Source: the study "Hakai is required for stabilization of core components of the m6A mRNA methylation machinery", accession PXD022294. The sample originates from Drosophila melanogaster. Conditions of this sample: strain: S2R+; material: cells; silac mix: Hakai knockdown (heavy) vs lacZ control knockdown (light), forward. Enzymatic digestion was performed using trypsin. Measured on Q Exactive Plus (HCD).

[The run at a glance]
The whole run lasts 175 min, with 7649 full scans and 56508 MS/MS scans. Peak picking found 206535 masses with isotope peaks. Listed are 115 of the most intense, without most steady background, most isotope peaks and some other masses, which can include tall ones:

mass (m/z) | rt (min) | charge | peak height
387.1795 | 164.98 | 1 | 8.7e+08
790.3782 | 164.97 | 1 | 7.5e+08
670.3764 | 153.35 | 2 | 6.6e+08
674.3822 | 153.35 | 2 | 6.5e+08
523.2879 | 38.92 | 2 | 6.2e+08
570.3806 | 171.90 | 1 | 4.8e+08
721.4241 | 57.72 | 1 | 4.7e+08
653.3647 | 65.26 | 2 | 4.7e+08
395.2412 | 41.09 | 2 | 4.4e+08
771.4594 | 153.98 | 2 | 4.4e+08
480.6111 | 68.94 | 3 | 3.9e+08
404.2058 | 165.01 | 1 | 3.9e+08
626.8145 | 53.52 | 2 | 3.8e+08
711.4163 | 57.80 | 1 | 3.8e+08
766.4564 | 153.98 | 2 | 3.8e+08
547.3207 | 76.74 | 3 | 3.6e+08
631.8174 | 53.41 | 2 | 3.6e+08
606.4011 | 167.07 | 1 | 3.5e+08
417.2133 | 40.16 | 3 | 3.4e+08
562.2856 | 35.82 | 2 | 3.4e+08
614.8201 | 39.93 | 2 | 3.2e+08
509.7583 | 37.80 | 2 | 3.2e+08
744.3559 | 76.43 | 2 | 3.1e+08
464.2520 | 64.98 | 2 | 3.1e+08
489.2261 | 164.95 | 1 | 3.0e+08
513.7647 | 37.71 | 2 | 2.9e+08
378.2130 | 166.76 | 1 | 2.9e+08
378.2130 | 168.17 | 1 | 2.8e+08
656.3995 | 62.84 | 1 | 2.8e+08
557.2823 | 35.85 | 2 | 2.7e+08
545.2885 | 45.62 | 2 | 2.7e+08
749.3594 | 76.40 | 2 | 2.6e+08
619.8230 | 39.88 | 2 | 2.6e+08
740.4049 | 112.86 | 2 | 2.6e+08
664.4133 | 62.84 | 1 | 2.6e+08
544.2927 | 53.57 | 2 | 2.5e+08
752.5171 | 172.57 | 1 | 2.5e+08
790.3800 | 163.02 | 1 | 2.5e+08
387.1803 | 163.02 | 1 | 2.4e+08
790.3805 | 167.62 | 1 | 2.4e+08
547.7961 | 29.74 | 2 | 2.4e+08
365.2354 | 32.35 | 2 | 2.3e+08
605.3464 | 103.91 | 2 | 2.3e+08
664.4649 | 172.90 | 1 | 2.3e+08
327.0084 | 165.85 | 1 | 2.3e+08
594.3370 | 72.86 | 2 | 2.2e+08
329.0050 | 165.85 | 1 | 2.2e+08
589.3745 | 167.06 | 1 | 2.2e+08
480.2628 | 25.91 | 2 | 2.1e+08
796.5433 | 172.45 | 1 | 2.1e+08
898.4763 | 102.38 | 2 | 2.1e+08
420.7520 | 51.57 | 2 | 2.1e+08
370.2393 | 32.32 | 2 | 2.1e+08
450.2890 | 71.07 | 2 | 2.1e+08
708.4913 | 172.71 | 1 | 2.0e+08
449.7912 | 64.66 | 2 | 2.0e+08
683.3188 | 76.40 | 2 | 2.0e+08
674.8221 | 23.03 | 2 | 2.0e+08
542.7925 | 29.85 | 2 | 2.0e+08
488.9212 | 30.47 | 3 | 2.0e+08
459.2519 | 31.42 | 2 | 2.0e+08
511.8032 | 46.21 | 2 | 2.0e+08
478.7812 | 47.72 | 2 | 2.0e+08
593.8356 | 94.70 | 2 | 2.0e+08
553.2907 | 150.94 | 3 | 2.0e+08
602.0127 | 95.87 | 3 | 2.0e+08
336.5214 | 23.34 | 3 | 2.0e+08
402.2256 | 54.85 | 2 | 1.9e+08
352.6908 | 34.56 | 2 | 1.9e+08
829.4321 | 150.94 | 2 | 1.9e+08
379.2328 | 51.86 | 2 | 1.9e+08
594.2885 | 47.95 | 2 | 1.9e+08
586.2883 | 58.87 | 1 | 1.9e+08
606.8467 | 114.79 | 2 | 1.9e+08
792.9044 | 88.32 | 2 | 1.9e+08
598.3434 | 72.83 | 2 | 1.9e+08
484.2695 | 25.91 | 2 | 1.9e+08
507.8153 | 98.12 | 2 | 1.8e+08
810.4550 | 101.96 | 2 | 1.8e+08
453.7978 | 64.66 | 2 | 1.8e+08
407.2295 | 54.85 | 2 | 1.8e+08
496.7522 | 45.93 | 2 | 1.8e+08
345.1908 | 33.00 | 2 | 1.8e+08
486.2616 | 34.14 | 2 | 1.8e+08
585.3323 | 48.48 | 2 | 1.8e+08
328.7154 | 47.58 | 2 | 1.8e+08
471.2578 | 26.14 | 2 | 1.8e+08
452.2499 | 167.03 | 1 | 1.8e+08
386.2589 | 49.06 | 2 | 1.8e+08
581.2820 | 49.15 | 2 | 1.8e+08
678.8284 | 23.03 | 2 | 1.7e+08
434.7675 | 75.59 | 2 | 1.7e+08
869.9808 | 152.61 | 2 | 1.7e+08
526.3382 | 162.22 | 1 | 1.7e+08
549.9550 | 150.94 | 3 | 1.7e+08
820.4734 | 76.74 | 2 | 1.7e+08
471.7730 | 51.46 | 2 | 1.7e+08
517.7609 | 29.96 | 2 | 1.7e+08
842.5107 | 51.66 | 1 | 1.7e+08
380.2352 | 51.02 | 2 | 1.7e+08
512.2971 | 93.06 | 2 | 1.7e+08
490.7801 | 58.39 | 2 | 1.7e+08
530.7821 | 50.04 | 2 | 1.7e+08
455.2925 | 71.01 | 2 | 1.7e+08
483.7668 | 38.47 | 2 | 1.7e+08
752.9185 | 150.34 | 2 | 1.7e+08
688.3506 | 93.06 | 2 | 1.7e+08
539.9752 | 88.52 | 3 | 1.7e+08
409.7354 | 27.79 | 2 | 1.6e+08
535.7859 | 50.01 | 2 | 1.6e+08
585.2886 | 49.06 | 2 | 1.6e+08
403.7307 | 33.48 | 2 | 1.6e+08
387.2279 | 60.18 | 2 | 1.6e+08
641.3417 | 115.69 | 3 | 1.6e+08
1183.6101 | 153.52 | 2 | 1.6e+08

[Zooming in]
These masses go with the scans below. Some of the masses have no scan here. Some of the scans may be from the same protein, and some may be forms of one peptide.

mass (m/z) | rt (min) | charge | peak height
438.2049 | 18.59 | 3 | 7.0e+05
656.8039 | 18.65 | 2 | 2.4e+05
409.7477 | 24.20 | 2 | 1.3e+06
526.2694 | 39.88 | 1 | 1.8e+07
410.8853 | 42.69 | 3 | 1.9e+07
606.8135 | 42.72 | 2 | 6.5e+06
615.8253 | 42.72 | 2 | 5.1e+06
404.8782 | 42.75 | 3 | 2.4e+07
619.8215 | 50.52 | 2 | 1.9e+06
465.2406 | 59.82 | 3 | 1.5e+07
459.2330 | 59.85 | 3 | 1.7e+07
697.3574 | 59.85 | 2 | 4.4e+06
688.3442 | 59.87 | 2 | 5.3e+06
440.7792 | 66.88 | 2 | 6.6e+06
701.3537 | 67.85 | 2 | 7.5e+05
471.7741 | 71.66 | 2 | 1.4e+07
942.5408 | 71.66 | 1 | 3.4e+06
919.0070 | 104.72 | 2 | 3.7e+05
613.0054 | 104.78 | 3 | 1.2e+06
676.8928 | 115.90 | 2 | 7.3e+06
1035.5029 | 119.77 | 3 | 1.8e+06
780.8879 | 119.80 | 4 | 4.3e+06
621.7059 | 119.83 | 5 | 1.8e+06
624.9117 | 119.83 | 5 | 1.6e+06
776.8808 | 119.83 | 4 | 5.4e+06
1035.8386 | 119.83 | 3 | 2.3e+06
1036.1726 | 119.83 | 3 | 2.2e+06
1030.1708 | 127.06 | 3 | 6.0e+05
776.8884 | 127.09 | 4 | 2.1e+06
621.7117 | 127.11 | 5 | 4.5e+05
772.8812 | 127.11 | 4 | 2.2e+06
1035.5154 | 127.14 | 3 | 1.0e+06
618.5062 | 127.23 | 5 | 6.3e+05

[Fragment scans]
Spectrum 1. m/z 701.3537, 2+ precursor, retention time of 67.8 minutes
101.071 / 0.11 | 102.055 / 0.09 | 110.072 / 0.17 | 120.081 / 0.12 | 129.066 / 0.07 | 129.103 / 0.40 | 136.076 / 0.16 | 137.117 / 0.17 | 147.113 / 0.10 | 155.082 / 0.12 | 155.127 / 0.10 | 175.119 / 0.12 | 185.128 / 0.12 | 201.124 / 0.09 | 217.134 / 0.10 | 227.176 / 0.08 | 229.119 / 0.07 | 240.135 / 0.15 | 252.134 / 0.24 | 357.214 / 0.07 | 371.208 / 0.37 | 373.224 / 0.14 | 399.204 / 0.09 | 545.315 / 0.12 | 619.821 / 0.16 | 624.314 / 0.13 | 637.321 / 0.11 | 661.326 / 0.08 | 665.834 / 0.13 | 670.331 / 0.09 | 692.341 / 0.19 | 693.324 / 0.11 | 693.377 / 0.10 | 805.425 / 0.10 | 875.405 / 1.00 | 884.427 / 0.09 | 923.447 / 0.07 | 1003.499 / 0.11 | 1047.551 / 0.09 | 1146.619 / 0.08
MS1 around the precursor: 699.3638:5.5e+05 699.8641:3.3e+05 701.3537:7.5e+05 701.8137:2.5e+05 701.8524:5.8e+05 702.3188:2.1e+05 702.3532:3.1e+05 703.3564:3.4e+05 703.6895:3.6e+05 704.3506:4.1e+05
Possible identities: unknown

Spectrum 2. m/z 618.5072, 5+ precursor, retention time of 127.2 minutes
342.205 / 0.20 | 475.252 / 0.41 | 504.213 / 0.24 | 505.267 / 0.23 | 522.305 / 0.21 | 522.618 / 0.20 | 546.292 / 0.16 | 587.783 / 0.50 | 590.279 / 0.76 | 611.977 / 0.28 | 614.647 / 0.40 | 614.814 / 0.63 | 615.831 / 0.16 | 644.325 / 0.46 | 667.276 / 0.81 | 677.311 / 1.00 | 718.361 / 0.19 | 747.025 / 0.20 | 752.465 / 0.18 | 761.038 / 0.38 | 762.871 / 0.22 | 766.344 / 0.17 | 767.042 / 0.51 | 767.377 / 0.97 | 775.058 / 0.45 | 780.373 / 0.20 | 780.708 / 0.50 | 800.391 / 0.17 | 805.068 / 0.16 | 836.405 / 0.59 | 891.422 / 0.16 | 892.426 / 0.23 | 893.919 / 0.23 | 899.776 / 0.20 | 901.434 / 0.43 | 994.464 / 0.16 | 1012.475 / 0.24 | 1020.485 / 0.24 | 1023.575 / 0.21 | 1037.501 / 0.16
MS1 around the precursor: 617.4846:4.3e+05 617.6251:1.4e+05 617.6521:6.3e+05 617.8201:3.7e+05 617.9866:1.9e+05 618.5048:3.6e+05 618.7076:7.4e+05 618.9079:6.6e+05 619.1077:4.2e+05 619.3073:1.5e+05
Possible identities:
1. KMDEYVASLHLPTFDAHLTELSDEQAK, 0.90
Protein: Adenosylhomocysteinase-like 1 (AhcyL1, Q9VZX9)
Assignments: 475.252 y4 | 504.213 b4 | 587.783 b10^2+ | 590.279 y5 | 644.325 b11^2+ | 667.276 b5 | 677.311 y6 | 766.344 b6 | 767.042 b20^3+ | 767.377 b20^3+ isotope | 775.058 y21^3+ | 892.426 y16-H2O^2+ | 901.434 y16^2+ | 1020.485 y9 | 1037.501 b9

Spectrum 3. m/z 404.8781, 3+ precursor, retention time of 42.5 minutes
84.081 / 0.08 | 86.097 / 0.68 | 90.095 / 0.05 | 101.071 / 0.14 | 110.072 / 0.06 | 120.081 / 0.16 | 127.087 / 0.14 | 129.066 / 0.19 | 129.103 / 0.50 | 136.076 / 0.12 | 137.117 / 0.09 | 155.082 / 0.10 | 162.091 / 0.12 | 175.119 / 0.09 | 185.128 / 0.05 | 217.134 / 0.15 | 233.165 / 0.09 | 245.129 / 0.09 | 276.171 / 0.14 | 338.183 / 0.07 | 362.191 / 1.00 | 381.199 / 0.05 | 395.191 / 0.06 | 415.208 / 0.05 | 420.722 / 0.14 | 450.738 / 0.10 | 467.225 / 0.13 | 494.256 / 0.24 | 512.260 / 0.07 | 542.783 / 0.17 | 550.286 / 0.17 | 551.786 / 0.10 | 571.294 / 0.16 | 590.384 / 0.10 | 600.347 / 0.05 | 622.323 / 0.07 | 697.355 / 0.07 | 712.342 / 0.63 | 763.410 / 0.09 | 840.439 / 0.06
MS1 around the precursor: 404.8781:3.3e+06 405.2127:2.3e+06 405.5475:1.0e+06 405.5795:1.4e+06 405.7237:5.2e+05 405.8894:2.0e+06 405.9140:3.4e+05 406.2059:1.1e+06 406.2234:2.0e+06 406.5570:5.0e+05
Possible identities:
1. AGPFKPNYYR, 0.99
Protein: Adenosylhomocysteinase-like 1 (AhcyL1, Q9VZX9)
Assignments: 84.081 K-NH3 immonium | 101.071 a2 | 120.081 F immonium | 129.066 b2 | 136.076 Y immonium | 175.119 y1 | 338.183 y2 | 362.191 y8^3+ | 381.199 y9^3+ | 420.722 y6^2+ | 494.256 y7^2+ | 542.783 y8^2+ | 571.294 y9^2+ | 712.342 y5 | 840.439 y6

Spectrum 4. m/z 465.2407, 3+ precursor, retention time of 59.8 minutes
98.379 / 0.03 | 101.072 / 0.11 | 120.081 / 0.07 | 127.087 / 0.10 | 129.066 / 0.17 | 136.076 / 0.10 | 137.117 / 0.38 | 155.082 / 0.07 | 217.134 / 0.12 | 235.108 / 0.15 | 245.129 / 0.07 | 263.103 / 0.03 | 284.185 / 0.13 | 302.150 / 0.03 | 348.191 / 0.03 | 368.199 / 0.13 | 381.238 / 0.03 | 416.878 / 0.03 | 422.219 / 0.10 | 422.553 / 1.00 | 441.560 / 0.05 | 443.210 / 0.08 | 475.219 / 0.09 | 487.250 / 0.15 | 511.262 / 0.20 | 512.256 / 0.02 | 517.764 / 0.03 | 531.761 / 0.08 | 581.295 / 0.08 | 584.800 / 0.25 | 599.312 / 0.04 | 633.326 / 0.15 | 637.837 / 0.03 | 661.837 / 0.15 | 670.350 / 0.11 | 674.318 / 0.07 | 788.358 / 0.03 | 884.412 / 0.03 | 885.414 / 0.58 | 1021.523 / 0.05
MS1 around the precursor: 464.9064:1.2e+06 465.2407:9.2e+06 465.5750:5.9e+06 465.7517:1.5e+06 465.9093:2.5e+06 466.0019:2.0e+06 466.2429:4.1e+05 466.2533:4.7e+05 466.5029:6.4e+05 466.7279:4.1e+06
Compared with scan 3, the neutral mass is about 181.09 Da heavier. Recurring here: scan 3's b2. Moved by the same mass, divided by the ion's charge: that scan's y6 to 1021.523 (y7 here), y7^2+ to 584.800 (y8^2+ here), y8^2+ to 633.326 (y9^2+ here), y8^3+ to 422.553 (y9^3+ here), y9^2+ to 661.837 (y10^2+ here).
Possible identities:
1. AGPFK[Label:13C(6)15N(2)]PNYYR[Label:13C(6)15N(4)]Y, 0.99
Protein: Adenosylhomocysteinase-like 1 (AhcyL1, Q9VZX9)
Assignments: 101.072 a2 | 120.081 F immonium | 129.066 b2 | 136.076 Y immonium | 302.150 GPF internal | 348.191 y2 | 381.238 PFK[Label:13C(6)15N(2)] internal | 422.553 y9^3+ | 441.560 y10^3+ | 443.210 y6^2+ | 584.800 y8^2+ | 633.326 y9^2+ | 661.837 y10^2+ | 674.318 y4 | 788.358 y5 | 885.414 y6 | 1021.523 y7

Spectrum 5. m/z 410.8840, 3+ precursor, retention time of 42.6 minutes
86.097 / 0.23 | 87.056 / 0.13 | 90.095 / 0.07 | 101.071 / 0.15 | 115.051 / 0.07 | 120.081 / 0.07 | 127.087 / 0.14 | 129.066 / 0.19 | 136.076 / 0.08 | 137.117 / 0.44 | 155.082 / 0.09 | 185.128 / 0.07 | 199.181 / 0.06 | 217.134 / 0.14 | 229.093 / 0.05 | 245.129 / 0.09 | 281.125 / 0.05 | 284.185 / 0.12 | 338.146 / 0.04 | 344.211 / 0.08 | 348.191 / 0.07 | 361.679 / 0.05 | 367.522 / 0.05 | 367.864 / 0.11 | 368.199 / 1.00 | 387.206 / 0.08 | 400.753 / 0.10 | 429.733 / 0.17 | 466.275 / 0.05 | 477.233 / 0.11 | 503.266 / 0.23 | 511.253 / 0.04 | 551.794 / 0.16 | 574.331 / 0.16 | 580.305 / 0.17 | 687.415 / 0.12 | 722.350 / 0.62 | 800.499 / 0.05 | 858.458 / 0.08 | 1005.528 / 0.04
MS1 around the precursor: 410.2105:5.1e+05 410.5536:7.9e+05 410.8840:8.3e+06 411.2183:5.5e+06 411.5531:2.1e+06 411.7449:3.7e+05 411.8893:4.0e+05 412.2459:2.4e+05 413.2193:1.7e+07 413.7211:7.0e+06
Against scan 4, the neutral mass is about 163.07 Da lighter. Shared peaks include that scan's b2. Moved by the same mass, divided by the ion's charge: that scan's y4 to 511.253 (y3 here), y6 to 722.350 (y5 here), y6^2+ to 361.679 (y5^2+ here), y7 to 858.458 (y6 here), y8^2+ to 503.266 (y7^2+ here).
Possible identities:
1. AGPFK[Label:13C(6)15N(2)]PNYYR[Label:13C(6)15N(4)], 0.99
Protein: Adenosylhomocysteinase-like 1 (AhcyL1, Q9VZX9)
Assignments: 87.056 N immonium | 101.071 a2 | 120.081 F immonium | 129.066 b2 | 136.076 Y immonium | 185.128 y1 | 348.191 y2 | 361.679 y5^2+ | 368.199 y8^3+ | 387.206 y9^3+ | 429.733 y6^2+ | 503.266 y7^2+ | 511.253 y3 | 551.794 y8^2+ | 580.305 y9^2+ | 722.350 y5 | 858.458 y6 | 1005.528 y7

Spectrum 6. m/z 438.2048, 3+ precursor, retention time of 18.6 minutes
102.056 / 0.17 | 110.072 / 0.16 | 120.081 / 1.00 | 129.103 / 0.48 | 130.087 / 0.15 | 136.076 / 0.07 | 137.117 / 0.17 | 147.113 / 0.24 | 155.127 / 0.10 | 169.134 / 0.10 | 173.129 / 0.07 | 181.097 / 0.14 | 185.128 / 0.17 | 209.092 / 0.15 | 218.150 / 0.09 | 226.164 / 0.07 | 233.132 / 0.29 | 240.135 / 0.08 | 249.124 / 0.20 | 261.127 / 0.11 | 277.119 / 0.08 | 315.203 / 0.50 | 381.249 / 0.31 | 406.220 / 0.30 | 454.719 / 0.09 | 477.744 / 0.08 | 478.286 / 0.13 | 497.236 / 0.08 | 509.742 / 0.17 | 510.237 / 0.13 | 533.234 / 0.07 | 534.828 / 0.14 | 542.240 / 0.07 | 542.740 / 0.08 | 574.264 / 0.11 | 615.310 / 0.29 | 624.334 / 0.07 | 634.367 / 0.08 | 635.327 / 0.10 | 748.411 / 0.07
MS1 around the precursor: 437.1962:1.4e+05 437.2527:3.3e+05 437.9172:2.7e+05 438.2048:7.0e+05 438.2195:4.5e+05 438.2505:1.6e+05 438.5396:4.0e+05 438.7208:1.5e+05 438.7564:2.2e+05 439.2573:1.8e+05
Possible identities:
1. FEQHM[Oxidation]NEPVR[Label:13C(6)15N(4)], 0.99
Protein: Glutathione S-transferase C-terminal domain-containing protein homolog (CG10428, Q9VJ34)
Assignments: 102.056 E immonium | 110.072 H immonium | 120.081 F immonium | 185.128 y1 | 249.124 a2 | 277.119 b2 | 381.249 y3 | 454.719 y7^2+ | 509.742 y8-H2O^2+ | 510.237 y8-NH3^2+ | 542.240 b4 | 574.264 y9-H2O^2+ | 624.334 y5

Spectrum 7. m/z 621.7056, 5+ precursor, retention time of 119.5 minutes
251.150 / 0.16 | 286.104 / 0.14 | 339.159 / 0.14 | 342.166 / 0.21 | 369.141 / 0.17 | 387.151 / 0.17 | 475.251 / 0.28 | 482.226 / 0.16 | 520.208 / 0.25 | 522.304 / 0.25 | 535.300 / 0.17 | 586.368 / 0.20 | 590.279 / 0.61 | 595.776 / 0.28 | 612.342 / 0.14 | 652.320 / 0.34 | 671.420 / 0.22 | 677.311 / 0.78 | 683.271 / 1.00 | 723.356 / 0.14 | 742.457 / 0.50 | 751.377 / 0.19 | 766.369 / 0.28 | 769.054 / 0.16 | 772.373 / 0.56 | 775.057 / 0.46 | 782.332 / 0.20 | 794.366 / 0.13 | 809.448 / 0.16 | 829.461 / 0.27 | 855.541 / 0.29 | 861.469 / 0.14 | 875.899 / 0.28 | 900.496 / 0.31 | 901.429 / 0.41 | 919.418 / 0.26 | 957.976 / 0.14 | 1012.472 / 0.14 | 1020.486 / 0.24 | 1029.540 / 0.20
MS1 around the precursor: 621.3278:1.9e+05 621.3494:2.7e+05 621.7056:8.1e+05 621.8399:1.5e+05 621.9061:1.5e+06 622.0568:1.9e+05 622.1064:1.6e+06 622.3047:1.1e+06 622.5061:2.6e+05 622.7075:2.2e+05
Compared with scan 2, this peptide measures about 15.99 Da heavier. Shared peaks include that scan's y4, y5, y6, y9, y16^2+ and y21^3+. Shifted by that mass, divided by the ion's charge: that scan's b4 to 520.208, b5 to 683.271, b6 to 782.332, b10^2+ to 595.776, b11^2+ to 652.320.
Possible identities:
1. KM[Oxidation]DEYVASLHLPTFDAHLTELSDEQAK, 0.90
Protein: Adenosylhomocysteinase-like 1 (AhcyL1, Q9VZX9)
Assignments: 251.150 LH internal | 339.159 y6^2+ | 475.251 y4 | 520.208 b4 | 590.279 y5 | 595.776 b10^2+ | 652.320 b11^2+ | 677.311 y6 | 683.271 b5 | 751.377 b13^2+ | 772.373 b20^3+ | 775.057 y21^3+ | 782.332 b6 | 901.429 y16^2+ | 957.976 y17^2+ | 1020.486 y9

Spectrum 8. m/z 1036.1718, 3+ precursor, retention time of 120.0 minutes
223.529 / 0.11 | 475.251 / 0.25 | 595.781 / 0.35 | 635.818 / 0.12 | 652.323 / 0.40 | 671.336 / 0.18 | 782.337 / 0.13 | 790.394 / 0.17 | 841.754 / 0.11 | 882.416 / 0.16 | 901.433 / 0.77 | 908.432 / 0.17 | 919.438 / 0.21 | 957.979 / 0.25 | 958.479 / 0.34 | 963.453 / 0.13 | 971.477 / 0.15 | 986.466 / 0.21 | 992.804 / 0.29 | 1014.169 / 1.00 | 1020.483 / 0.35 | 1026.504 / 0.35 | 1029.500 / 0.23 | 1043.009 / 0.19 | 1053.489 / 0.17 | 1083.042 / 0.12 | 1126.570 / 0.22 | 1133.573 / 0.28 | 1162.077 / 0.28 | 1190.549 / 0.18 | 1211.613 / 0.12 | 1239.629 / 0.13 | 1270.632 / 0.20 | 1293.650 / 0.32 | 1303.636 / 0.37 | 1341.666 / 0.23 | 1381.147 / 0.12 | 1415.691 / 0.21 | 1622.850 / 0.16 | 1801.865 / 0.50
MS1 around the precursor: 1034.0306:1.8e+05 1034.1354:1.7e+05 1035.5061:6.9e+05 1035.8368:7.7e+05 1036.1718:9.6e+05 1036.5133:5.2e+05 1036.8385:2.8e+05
Possible identities:
1. KM[Oxidation]DEYVASLHLPTFDAHLTELSDEQAK isolated at M+2, 0.99
Protein: Adenosylhomocysteinase-like 1 (AhcyL1, Q9VZX9)
Assignments: 475.251 y4 | 595.781 b10^2+ | 635.818 y11^2+ | 652.323 b11^2+ | 671.336 y12^2+ | 782.337 b6 | 790.394 y7 | 882.416 b15^2+ | 901.433 y16^2+ | 919.438 y8 | 957.979 y17^2+ | 958.479 y17^2+ isotope | 986.466 b17^2+ | 992.804 y26^3+ | 1014.169 parent-CH4SO^3+ | 1020.483 y9 | 1026.504 y18^2+ | 1029.500 parent-H2O^3+ | 1043.009 b18^2+ | 1053.489 b9 | 1083.042 y19^2+ | 1126.570 y20^2+ | 1133.573 y10 | 1162.077 y21^2+ | 1190.549 b10 | 1211.613 y22^2+ | 1239.629 b11-CH4SO | 1270.632 y11 | 1303.636 b11 | 1341.666 y12 | 1801.865 y16

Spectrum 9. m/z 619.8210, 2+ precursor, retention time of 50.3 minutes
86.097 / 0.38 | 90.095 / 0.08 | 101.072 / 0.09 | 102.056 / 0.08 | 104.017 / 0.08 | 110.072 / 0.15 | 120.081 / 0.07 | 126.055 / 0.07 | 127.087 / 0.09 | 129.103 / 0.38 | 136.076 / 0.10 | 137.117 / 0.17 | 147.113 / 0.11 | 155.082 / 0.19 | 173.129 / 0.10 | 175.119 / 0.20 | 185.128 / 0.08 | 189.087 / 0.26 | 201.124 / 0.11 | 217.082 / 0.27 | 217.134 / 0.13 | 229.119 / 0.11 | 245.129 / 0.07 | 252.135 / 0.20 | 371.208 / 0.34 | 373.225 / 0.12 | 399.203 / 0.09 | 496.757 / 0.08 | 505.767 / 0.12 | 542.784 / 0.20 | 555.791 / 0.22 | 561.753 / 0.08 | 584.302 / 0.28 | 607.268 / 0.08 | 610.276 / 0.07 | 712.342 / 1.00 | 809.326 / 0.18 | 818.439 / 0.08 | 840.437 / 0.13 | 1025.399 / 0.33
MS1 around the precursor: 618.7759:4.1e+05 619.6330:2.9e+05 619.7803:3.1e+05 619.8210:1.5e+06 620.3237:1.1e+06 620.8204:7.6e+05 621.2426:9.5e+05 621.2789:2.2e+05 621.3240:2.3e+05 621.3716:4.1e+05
Possible identities:
1. [Delta:H(2)C(2)]-AGPFKPNYYR, 0.45
Protein: Adenosylhomocysteinase-like 1 (AhcyL1, Q9VZX9), if the peptide is right
Assignments: 120.081 F immonium | 127.087 a2 | 136.076 Y immonium | 155.082 b2 | 175.119 y1 | 252.135 b3 | 371.208 a4 | 373.225 PFK internal | 399.203 b4 | 542.784 y8^2+ | 712.342 y5 | 840.437 y6

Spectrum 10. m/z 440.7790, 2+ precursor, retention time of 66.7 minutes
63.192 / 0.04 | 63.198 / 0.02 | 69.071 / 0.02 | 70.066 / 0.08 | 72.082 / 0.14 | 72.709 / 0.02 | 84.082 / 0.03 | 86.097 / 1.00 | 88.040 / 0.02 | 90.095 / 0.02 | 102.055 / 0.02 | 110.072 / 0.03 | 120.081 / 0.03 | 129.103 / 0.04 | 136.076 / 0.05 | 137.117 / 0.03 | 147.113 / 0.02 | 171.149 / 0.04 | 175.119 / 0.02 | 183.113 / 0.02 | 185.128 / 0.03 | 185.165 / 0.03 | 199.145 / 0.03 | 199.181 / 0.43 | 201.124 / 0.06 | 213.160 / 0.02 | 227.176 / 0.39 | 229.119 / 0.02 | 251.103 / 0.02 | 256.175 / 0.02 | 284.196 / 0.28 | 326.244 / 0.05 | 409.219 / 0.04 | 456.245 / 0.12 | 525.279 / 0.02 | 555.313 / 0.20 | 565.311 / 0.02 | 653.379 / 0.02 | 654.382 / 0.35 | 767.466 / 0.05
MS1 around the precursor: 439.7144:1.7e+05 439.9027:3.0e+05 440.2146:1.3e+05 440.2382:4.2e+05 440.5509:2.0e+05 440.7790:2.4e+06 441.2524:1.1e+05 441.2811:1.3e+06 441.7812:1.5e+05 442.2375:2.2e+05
Possible identities: no confident match

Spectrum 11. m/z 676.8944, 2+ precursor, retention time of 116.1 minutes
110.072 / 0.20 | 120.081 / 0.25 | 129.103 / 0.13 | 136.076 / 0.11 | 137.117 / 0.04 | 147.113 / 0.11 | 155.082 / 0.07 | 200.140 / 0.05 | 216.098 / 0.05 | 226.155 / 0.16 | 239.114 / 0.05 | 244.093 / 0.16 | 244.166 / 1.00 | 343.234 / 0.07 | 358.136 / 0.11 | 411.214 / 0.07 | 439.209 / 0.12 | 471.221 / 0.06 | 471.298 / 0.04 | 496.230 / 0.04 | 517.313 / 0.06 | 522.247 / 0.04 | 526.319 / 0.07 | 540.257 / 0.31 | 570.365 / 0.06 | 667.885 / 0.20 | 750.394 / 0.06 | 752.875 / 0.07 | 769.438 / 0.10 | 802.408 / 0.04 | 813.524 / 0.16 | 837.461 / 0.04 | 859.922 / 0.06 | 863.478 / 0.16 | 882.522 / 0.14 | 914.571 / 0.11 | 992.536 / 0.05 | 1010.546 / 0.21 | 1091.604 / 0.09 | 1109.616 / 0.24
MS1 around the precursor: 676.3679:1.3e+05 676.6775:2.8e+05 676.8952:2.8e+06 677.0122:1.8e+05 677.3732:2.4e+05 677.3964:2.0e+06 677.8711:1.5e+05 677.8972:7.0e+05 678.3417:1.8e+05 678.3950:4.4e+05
Possible identities: no reliable match

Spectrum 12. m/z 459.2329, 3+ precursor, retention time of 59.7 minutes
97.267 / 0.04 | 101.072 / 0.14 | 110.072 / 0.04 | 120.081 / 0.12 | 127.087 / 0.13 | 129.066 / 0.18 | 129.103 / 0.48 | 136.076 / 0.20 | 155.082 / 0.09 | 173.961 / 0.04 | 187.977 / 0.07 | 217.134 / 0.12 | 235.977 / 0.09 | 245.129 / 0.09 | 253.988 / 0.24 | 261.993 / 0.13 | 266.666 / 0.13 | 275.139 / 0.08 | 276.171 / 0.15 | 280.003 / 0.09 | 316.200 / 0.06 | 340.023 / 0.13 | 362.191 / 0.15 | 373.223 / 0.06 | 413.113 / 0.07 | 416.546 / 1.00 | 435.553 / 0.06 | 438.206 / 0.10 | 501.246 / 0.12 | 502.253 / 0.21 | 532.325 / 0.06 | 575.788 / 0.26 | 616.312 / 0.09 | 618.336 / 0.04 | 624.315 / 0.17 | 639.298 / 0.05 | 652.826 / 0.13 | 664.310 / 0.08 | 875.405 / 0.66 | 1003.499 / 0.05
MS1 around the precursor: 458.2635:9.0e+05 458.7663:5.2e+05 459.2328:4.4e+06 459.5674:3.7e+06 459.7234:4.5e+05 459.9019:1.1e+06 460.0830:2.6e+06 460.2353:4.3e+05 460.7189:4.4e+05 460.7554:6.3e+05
Relative to scan 3, this peptide measures about 163.06 Da heavier. The peaks in common include that scan's b2. Shifted by that mass, divided by the ion's charge: that scan's y2 to 501.246 (y3 here), y5 to 875.405 (y6 here), y6 to 1003.499 (y7 here), y6^2+ to 502.253 (y7^2+ here), y7^2+ to 575.788 (y8^2+ here).
Possible identities:
1. AGPFKPNYYRY, 0.99
Protein: Adenosylhomocysteinase-like 1 (AhcyL1, Q9VZX9)
Assignments: 101.072 a2 | 120.081 F immonium | 129.066 b2 | 136.076 Y immonium | 373.223 PFK internal | 416.546 y9^3+ | 435.553 y10^3+ | 438.206 y6^2+ | 501.246 y3 | 502.253 y7^2+ | 575.788 y8^2+ | 624.315 y9^2+ | 652.826 y10^2+ | 664.310 y4 | 875.405 y6 | 1003.499 y7

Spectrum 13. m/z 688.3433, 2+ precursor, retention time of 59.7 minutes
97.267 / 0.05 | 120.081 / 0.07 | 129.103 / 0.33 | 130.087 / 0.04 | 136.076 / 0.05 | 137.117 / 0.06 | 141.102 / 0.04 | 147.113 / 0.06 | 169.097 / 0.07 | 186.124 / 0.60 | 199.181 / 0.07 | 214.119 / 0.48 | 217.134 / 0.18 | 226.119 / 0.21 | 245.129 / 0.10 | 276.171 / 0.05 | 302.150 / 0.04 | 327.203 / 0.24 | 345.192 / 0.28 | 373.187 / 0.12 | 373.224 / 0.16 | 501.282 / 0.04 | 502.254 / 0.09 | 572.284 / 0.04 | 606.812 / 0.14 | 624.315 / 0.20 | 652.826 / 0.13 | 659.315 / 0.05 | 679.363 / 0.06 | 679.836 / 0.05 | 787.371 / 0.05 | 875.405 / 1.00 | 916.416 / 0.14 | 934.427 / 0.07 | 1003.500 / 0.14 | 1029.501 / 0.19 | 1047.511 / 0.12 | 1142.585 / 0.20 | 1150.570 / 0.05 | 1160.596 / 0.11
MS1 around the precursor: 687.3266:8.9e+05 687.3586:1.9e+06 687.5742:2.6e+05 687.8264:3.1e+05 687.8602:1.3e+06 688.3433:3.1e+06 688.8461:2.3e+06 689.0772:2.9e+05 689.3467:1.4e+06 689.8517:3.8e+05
Same neutral mass as scan 12, at another charge and at about the same time. Recurring here: scan 12's y6, y7, y7^2+, y9^2+ and y10^2+.
Possible identities:
1. AGPFKPNYYRY, 0.99
Protein: Adenosylhomocysteinase-like 1 (AhcyL1, Q9VZX9)
Assignments: 120.081 F immonium | 136.076 Y immonium | 226.119 b3 | 302.150 GPF internal | 345.192 a4 | 373.187 b4 | 373.224 PFK internal | 501.282 b5 | 502.254 y7^2+ | 624.315 y9^2+ | 652.826 y10^2+ | 679.836 parent-NH3^2+ | 875.405 y6 | 1003.500 y7 | 1150.570 y8

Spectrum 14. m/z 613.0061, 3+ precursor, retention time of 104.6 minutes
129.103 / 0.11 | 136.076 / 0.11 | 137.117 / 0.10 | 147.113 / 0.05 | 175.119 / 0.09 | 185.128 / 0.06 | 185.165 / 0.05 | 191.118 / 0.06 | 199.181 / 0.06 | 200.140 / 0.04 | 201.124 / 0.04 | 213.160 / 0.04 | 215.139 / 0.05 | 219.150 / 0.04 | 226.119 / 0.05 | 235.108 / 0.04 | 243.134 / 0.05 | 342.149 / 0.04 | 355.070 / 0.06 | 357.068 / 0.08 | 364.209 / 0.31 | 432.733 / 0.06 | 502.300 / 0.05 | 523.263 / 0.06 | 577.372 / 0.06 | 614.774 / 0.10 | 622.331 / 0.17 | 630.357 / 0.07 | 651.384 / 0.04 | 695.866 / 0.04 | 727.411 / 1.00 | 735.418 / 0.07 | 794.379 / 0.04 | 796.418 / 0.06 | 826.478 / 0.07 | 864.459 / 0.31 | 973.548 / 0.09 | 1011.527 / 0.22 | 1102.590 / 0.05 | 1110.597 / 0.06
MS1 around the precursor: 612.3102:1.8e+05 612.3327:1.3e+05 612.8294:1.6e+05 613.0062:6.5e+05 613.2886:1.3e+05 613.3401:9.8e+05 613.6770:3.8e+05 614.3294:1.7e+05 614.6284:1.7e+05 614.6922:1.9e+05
Possible identities:
1. LHSGQVLEFVPQEVVR, 0.99
Protein: Glutathione S-transferase C-terminal domain-containing protein homolog (CG10428, Q9VJ34)
Assignments: 175.119 y1 | 185.165 VL-CO internal | 213.160 VL internal | 215.139 LE-CO internal | 226.119 PQ internal | 243.134 LE internal | 364.209 y6^2+ | 432.733 b8^2+ | 502.300 y4 | 523.263 b5 | 622.331 b6 | 630.357 y5 | 727.411 y6 | 735.418 b7 | 826.478 y7 | 864.459 b8 | 973.548 y8 | 1011.527 b9 | 1102.590 y9 | 1110.597 b10

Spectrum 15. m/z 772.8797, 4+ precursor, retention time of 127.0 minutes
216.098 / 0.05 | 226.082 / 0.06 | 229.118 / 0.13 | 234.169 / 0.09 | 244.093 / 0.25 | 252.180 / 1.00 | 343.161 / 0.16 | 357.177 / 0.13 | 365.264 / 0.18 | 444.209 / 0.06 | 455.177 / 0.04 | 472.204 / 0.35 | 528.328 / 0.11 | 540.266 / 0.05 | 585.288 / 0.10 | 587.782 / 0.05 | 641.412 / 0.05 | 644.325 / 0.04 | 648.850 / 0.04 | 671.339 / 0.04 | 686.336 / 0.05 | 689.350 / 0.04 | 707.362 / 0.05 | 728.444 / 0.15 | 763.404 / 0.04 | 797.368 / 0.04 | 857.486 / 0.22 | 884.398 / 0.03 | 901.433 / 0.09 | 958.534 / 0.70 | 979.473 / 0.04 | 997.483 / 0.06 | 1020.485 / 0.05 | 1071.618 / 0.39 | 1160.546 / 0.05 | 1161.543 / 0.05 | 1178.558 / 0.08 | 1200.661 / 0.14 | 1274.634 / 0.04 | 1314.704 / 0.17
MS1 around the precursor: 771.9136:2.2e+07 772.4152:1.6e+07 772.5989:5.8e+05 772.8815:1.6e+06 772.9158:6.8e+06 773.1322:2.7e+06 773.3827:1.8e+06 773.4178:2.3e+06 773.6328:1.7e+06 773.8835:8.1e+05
Same neutral mass as scan 2, at another charge and at about the same time. Recurring here: scan 2's b10^2+, b11^2+, y9 and y16^2+.
Possible identities:
1. KMDEYVASLHLPTFDAHLTELSDEQAK, 0.60
Protein: Adenosylhomocysteinase-like 1 (AhcyL1, Q9VZX9), if the peptide is right
Assignments: 587.782 b10^2+ | 644.325 b11^2+ | 671.339 y12^2+ | 901.433 y16^2+ | 1020.485 y9

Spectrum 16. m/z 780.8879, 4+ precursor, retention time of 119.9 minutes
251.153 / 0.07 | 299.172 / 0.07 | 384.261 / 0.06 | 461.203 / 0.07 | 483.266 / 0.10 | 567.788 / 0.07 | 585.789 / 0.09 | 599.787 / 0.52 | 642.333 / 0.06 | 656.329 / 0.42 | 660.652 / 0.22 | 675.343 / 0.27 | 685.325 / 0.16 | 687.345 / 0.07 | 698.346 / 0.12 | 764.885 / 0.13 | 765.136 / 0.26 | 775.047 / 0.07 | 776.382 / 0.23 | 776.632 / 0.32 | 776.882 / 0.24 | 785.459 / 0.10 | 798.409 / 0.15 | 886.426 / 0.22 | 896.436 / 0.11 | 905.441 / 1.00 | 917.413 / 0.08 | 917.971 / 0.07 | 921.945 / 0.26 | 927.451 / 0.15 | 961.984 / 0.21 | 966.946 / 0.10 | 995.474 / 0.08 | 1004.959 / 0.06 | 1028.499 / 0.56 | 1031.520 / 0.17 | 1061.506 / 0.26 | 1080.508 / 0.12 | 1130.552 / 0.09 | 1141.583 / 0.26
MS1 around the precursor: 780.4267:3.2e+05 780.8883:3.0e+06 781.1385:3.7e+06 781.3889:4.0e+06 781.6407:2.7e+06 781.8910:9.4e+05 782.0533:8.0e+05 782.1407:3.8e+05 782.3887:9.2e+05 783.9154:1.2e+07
Possible identities:
1. K[Label:13C(6)15N(2)]M[Oxidation]DEYVASLHLPTFDAHLTELSDEQAK[Label:13C(6)15N(2)], 0.99
Protein: Adenosylhomocysteinase-like 1 (AhcyL1, Q9VZX9)
Assignments: 251.153 LH internal | 461.203 PTFD internal | 483.266 y4 | 599.787 b10^2+ | 656.329 b11^2+ | 660.652 b17^3+ | 675.343 y12^2+ | 685.325 y6 | 687.345 y18^3+ | 698.346 b18^3+ | 764.885 parent-CH4SO^4+ | 765.136 parent-CH4SO^4+ isotope | 775.047 b20^3+ | 776.382 parent-H2O^4+ | 776.632 parent-NH3^4+ | 776.882 parent-NH3^4+ isotope | 798.409 y7 | 886.426 b15^2+ | 896.436 y16-H2O^2+ | 905.441 y16^2+ | 921.945 b16^2+ | 927.451 y8 | 961.984 y17^2+ | 995.474 y26^3+ | 1028.499 y9 | 1061.506 b9 | 1141.583 y10

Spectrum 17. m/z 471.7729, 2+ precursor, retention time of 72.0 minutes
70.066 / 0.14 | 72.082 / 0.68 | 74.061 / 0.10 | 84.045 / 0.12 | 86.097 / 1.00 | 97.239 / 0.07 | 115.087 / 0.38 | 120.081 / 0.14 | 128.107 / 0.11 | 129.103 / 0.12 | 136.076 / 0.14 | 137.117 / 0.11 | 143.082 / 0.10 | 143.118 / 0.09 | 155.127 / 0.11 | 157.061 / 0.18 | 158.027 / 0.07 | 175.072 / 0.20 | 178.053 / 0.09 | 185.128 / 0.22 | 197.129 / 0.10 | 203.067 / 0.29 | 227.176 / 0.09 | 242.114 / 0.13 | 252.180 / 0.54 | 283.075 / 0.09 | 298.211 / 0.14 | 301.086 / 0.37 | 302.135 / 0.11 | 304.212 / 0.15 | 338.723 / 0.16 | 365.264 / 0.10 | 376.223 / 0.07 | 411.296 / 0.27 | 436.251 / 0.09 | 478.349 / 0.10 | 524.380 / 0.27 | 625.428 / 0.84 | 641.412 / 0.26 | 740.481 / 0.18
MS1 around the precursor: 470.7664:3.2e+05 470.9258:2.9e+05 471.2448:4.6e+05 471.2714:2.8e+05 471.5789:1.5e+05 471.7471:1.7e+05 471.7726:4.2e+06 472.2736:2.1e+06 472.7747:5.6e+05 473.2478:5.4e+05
Possible identities:
1. SDVYLLPK[Label:13C(6)15N(2)], 0.99
Protein: Adenosylhomocysteinase-like 1 (AhcyL1, Q9VZX9) (or a close relative)
Assignments: 70.066 P immonium | 72.082 V immonium | 86.097 L/I immonium | 136.076 Y immonium | 137.117 y1-H2O | 155.127 y1 | 175.072 a2 | 203.067 b2 | 227.176 LL internal | 252.180 y2 | 302.135 b3 | 365.264 y3 | 376.223 VYL internal | 478.349 y4 | 641.412 y5 | 740.481 y6

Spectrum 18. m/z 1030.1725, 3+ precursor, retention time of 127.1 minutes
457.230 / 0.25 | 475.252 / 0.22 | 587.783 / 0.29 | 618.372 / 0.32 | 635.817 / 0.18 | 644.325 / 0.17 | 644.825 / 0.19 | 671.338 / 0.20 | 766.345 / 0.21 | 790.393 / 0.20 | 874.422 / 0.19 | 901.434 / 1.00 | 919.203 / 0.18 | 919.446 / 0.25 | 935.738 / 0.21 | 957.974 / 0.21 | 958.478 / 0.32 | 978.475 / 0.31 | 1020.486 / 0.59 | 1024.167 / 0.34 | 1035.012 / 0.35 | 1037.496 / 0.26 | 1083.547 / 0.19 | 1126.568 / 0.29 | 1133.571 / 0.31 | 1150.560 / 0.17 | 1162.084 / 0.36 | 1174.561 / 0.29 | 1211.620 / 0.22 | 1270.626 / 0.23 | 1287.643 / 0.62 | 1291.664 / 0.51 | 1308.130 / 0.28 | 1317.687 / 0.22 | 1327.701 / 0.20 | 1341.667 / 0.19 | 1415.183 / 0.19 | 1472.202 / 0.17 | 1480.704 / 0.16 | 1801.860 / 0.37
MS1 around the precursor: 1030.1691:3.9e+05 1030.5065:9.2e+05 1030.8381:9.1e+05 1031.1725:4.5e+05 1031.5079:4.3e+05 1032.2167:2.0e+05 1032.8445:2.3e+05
The same neutral mass as scan 2, at another charge and at about the same time. Recurring here: that scan's b6, b9, b10^2+, b11^2+, y4, y9 and y16^2+.
Possible identities:
1. KMDEYVASLHLPTFDAHLTELSDEQAK, 0.99
Protein: Adenosylhomocysteinase-like 1 (AhcyL1, Q9VZX9)
Assignments: 475.252 y4 | 587.783 b10^2+ | 635.817 y11^2+ | 644.325 b11^2+ | 644.825 b11^2+ isotope | 671.338 y12^2+ | 766.345 b6 | 790.393 y7 | 874.422 b15^2+ | 901.434 y16^2+ | 919.446 y8 | 957.974 y17^2+ | 958.478 y17^2+ isotope | 978.475 b17^2+ | 1020.486 y9 | 1024.167 parent-H2O^3+ | 1035.012 b18^2+ | 1037.496 b9 | 1126.568 y20^2+ | 1133.571 y10 | 1162.084 y21^2+ | 1174.561 b10 | 1211.620 y22^2+ | 1270.626 y11 | 1287.643 b11 | 1341.667 y12 | 1415.183 y25^2+ | 1472.202 y26-NH3^2+ | 1480.704 y26^2+ | 1801.860 y16

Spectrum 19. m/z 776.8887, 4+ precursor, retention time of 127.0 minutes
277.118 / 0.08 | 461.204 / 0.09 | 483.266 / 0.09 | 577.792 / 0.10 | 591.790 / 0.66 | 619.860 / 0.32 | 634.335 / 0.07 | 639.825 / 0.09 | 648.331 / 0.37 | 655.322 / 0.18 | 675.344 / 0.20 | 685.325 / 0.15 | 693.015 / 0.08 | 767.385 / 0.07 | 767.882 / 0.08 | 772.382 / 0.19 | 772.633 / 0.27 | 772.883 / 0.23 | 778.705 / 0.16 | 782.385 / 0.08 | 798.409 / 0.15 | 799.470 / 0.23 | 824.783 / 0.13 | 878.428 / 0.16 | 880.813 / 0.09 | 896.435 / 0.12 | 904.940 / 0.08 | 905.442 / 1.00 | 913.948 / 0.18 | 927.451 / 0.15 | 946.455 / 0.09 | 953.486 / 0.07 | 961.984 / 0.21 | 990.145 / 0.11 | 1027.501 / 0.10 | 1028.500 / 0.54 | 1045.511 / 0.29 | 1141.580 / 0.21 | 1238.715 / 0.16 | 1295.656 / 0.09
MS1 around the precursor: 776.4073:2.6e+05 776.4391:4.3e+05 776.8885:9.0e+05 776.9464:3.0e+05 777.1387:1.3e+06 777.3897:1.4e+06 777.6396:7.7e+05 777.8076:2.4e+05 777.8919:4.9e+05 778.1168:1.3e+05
Compared with scan 16, the neutral mass is about 16.00 Da lighter. Recurring here: scan 16's y6, y7, y8, y9, y10, y12^2+, y16^2+ and y17^2+. Shifted by that mass, divided by the ion's charge: that scan's b9 to 1045.511, b10^2+ to 591.790, b11^2+ to 648.331, b15^2+ to 878.428, b16^2+ to 913.948.
Possible identities:
1. K[Label:13C(6)15N(2)]MDEYVASLHLPTFDAHLTELSDEQAK[Label:13C(6)15N(2)], 0.99
Protein: Adenosylhomocysteinase-like 1 (AhcyL1, Q9VZX9)
Assignments: 461.204 PTFD internal | 483.266 y4 | 591.790 b10^2+ | 639.825 y11^2+ | 648.331 b11^2+ | 655.322 b17^3+ | 675.344 y12^2+ | 685.325 y6 | 693.015 b18^3+ | 772.382 parent-H2O^4+ | 772.633 parent-NH3^4+ | 772.883 parent-NH3^4+ isotope | 798.409 y7 | 878.428 b15^2+ | 896.435 y16-H2O^2+ | 904.940 b16-H2O^2+ | 905.442 y16^2+ | 913.948 b16^2+ | 927.451 y8 | 946.455 y25^3+ | 961.984 y17^2+ | 990.145 y26^3+ | 1027.501 b9-H2O | 1028.500 y9 | 1045.511 b9 | 1141.580 y10 | 1295.656 b11

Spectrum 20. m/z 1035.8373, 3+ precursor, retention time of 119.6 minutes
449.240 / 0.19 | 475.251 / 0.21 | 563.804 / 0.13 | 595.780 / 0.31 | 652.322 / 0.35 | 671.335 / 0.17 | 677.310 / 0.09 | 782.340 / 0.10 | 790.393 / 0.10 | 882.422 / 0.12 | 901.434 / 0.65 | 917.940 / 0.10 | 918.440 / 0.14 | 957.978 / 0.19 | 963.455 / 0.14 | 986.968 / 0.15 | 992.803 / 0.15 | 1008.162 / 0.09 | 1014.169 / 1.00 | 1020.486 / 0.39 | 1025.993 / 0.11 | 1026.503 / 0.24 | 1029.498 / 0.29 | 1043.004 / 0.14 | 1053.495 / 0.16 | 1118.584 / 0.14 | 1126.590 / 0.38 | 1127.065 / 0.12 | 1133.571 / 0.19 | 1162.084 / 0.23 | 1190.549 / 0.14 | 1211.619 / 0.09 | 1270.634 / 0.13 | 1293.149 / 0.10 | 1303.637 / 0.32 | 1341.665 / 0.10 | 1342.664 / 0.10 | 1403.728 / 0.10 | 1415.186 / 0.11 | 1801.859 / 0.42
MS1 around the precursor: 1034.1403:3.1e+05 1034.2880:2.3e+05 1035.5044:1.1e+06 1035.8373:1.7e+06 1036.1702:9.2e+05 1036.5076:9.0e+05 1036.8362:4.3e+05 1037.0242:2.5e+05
Possible identities:
1. KM[Oxidation]DEYVASLHLPTFDAHLTELSDEQAK isolated at M+1, 0.99
Protein: Adenosylhomocysteinase-like 1 (AhcyL1, Q9VZX9)
Assignments: 475.251 y4 | 595.780 b10^2+ | 652.322 b11^2+ | 671.335 y12^2+ | 677.310 y6 | 782.340 b6 | 790.393 y7 | 882.422 b15^2+ | 901.434 y16^2+ | 917.940 b16^2+ | 918.440 b16^2+ isotope | 957.978 y17^2+ | 992.803 y26^3+ | 1014.169 parent-CH4SO^3+ | 1020.486 y9 | 1026.503 y18^2+ | 1029.498 parent-H2O^3+ | 1043.004 b18^2+ | 1053.495 b9 | 1133.571 y10 | 1162.084 y21^2+ | 1190.549 b10 | 1211.619 y22^2+ | 1270.634 y11 | 1293.149 y23^2+ | 1303.637 b11 | 1341.665 y12 | 1342.664 y12 isotope | 1415.186 y25^2+ | 1801.859 y16

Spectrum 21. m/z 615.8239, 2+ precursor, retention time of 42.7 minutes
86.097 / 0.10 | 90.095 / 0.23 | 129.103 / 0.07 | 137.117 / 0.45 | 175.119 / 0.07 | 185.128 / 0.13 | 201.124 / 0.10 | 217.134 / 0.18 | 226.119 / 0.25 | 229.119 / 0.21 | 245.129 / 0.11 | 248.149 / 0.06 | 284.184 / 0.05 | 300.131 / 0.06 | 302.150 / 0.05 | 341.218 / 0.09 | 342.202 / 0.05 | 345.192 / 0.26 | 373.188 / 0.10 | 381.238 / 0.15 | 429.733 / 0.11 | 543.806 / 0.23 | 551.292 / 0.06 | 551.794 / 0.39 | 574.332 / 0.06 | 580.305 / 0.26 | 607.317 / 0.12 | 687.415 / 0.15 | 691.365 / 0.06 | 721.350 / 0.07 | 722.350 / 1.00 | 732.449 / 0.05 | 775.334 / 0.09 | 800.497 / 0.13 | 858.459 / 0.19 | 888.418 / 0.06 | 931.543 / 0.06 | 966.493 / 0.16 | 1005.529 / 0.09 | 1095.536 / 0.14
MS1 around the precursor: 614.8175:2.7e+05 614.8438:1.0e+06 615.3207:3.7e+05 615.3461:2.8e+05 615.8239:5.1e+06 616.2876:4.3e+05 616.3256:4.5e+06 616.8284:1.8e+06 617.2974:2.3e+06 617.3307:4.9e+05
The same neutral mass as scan 5, at another charge and at about the same time. The peaks in common include scan 5's y1, y5, y6, y6^2+, y7, y8^2+ and y9^2+.
Possible identities:
1. AGPFK[Label:13C(6)15N(2)]PNYYR[Label:13C(6)15N(4)], 0.99
Protein: Adenosylhomocysteinase-like 1 (AhcyL1, Q9VZX9)
Assignments: 185.128 y1 | 217.134 PF-CO internal | 226.119 b3 | 245.129 PF internal | 284.184 FK[Label:13C(6)15N(2)] internal | 302.150 GPF internal | 345.192 a4 | 373.188 b4 | 381.238 PFK[Label:13C(6)15N(2)] internal | 429.733 y6^2+ | 551.794 y8^2+ | 580.305 y9^2+ | 722.350 y5 | 858.459 y6 | 1005.529 y7

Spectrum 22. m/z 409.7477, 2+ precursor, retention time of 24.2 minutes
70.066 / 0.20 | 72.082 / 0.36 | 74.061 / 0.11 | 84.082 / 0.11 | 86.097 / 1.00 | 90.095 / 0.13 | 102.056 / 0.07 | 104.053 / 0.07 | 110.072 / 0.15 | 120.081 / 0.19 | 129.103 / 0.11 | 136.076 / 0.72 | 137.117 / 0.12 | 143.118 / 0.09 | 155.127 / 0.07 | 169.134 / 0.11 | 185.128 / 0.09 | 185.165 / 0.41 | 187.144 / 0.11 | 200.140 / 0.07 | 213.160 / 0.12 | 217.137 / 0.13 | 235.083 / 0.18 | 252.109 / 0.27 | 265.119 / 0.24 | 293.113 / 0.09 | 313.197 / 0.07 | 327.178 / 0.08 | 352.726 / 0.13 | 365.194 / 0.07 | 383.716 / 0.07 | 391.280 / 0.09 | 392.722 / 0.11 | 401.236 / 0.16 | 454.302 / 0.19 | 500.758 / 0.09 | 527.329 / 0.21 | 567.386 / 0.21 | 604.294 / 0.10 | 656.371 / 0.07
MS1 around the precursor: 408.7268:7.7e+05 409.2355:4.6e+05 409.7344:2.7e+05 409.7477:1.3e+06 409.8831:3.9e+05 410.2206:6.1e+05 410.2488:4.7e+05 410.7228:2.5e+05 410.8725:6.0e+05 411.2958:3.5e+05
Possible identities:
1. NHLLVGR[Label:13C(6)15N(4)], 0.98
Protein: Glutathione S-transferase C-terminal domain-containing protein homolog (CG10428, Q9VJ34)
Assignments: 72.082 V immonium | 86.097 L/I immonium | 110.072 H immonium | 185.128 y1 | 185.165 LV-CO internal | 213.160 LV internal | 235.083 b2-NH3 | 252.109 b2 | 352.726 y6^2+ | 365.194 b3 | 401.236 parent-NH3^2+ | 454.302 y4 | 567.386 y5

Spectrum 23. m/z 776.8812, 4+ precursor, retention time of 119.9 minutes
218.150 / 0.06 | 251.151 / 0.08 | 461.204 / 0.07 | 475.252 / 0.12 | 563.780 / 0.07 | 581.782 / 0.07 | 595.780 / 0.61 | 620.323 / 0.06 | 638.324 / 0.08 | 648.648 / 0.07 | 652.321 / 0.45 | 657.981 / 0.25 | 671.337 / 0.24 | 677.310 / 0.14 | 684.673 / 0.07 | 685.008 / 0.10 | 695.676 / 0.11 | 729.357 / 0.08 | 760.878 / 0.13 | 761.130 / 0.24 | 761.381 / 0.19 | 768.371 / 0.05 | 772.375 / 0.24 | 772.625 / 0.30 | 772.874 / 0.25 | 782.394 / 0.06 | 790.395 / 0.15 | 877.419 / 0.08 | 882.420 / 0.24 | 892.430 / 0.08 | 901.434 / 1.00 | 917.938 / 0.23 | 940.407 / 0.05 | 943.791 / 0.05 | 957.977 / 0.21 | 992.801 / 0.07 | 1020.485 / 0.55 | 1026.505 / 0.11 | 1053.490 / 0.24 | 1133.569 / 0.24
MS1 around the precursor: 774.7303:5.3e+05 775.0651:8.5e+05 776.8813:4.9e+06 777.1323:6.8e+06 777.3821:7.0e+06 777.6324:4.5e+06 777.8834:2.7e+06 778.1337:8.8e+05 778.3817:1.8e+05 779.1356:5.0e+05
Same neutral mass as scan 7, at another charge and at about the same time. Shared peaks include scan 7's b10^2+, b11^2+, b20^3+, y4, y6, y9, y16^2+ and y17^2+.
Possible identities:
1. KM[Oxidation]DEYVASLHLPTFDAHLTELSDEQAK, 0.99
Protein: Adenosylhomocysteinase-like 1 (AhcyL1, Q9VZX9)
Assignments: 218.150 y2 | 251.151 LH internal | 461.204 PTFD internal | 475.252 y4 | 595.780 b10^2+ | 652.321 b11^2+ | 657.981 b17^3+ | 671.337 y12^2+ | 677.310 y6 | 684.673 y18^3+ | 685.008 y18^3+ isotope | 695.676 b18^3+ | 729.357 b19^3+ | 760.878 parent-CH4SO^4+ | 761.130 parent-CH4SO^4+ isotope | 761.381 parent-CH4SO^4+ 2nd isotope | 772.375 b20^3+ | 772.625 parent-NH3^4+ | 772.874 parent-NH3^4+ isotope | 790.395 y7 | 877.419 b23^3+ | 882.420 b15^2+ | 892.430 y16-H2O^2+ | 901.434 y16^2+ | 917.938 b16^2+ | 940.407 b8 | 943.791 y25^3+ | 957.977 y17^2+ | 992.801 y26^3+ | 1020.485 y9 | 1026.505 y18^2+ | 1053.490 b9 | 1133.569 y10

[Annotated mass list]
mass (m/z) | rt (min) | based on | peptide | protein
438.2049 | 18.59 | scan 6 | FEQHM[Oxidation]NEPVR[Label:13C(6)15N(4)] | CG10428
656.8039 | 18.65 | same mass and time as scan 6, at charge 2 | FEQHM[Oxidation]NEPVR[Label:13C(6)15N(4)] | CG10428
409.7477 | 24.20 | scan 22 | NHLLVGR[Label:13C(6)15N(4)] | CG10428
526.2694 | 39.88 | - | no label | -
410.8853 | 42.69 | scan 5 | AGPFK[Label:13C(6)15N(2)]PNYYR[Label:13C(6)15N(4)] | AhcyL1
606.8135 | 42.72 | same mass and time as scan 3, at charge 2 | AGPFKPNYYR | AhcyL1
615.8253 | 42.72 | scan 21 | AGPFK[Label:13C(6)15N(2)]PNYYR[Label:13C(6)15N(4)] | AhcyL1
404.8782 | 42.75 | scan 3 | AGPFKPNYYR | AhcyL1
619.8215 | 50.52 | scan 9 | [Delta:H(2)C(2)]-AGPFKPNYYR (only a guess) | AhcyL1, if the peptide is right
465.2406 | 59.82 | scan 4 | AGPFK[Label:13C(6)15N(2)]PNYYR[Label:13C(6)15N(4)]Y | AhcyL1
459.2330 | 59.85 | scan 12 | AGPFKPNYYRY | AhcyL1
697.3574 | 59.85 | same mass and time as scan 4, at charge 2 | AGPFK[Label:13C(6)15N(2)]PNYYR[Label:13C(6)15N(4)]Y | AhcyL1
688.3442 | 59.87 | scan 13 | AGPFKPNYYRY | AhcyL1
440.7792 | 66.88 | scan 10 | no label | -
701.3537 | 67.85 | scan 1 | no label | -
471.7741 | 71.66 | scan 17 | SDVYLLPK[Label:13C(6)15N(2)] | AhcyL1 (or a close relative)
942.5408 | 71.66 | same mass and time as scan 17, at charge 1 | SDVYLLPK[Label:13C(6)15N(2)] | AhcyL1 (or a close relative)
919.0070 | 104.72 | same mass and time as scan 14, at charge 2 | LHSGQVLEFVPQEVVR | CG10428
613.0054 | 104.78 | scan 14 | LHSGQVLEFVPQEVVR | CG10428
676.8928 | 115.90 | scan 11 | no label | -
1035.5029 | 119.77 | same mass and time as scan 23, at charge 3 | KM[Oxidation]DEYVASLHLPTFDAHLTELSDEQAK | AhcyL1
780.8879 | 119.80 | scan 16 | K[Label:13C(6)15N(2)]M[Oxidation]DEYVASLHLPTFDAHLTELSDEQAK[Label:13C(6)15N(2)] | AhcyL1
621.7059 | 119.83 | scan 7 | KM[Oxidation]DEYVASLHLPTFDAHLTELSDEQAK | AhcyL1
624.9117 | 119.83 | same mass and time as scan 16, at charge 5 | K[Label:13C(6)15N(2)]M[Oxidation]DEYVASLHLPTFDAHLTELSDEQAK[Label:13C(6)15N(2)] | AhcyL1
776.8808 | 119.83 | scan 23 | KM[Oxidation]DEYVASLHLPTFDAHLTELSDEQAK | AhcyL1
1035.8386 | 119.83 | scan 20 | KM[Oxidation]DEYVASLHLPTFDAHLTELSDEQAK isolated at M+1 | AhcyL1
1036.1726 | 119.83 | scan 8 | KM[Oxidation]DEYVASLHLPTFDAHLTELSDEQAK isolated at M+2 | AhcyL1
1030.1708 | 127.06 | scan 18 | KMDEYVASLHLPTFDAHLTELSDEQAK | AhcyL1
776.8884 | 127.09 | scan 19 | K[Label:13C(6)15N(2)]MDEYVASLHLPTFDAHLTELSDEQAK[Label:13C(6)15N(2)] | AhcyL1
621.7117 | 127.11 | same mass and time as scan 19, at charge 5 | K[Label:13C(6)15N(2)]MDEYVASLHLPTFDAHLTELSDEQAK[Label:13C(6)15N(2)] | AhcyL1
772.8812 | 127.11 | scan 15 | KMDEYVASLHLPTFDAHLTELSDEQAK (uncertain) | AhcyL1, if the peptide is right
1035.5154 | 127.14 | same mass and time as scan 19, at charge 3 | K[Label:13C(6)15N(2)]MDEYVASLHLPTFDAHLTELSDEQAK[Label:13C(6)15N(2)] | AhcyL1
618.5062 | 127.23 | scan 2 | KMDEYVASLHLPTFDAHLTELSDEQAK | AhcyL1

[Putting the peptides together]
- Scans 2, 3, 4, 5, 7, 8, 12, 13, 16, 17, 18, 19, 20, 21 and 23: 4 peptides of Adenosylhomocysteinase-like 1 (AhcyL1, Q9VZX9). These scans cover residues 470-504 and 511-521 of its 521 residues. 1 of the peptides could also come from a close relative. Scans 9 and 15 may belong here too.
- Scans 6, 14 and 22: 3 peptides of Glutathione S-transferase C-terminal domain-containing protein homolog (CG10428, Q9VJ34). These scans cover residues 151-176 and 574-580 of its 585 residues.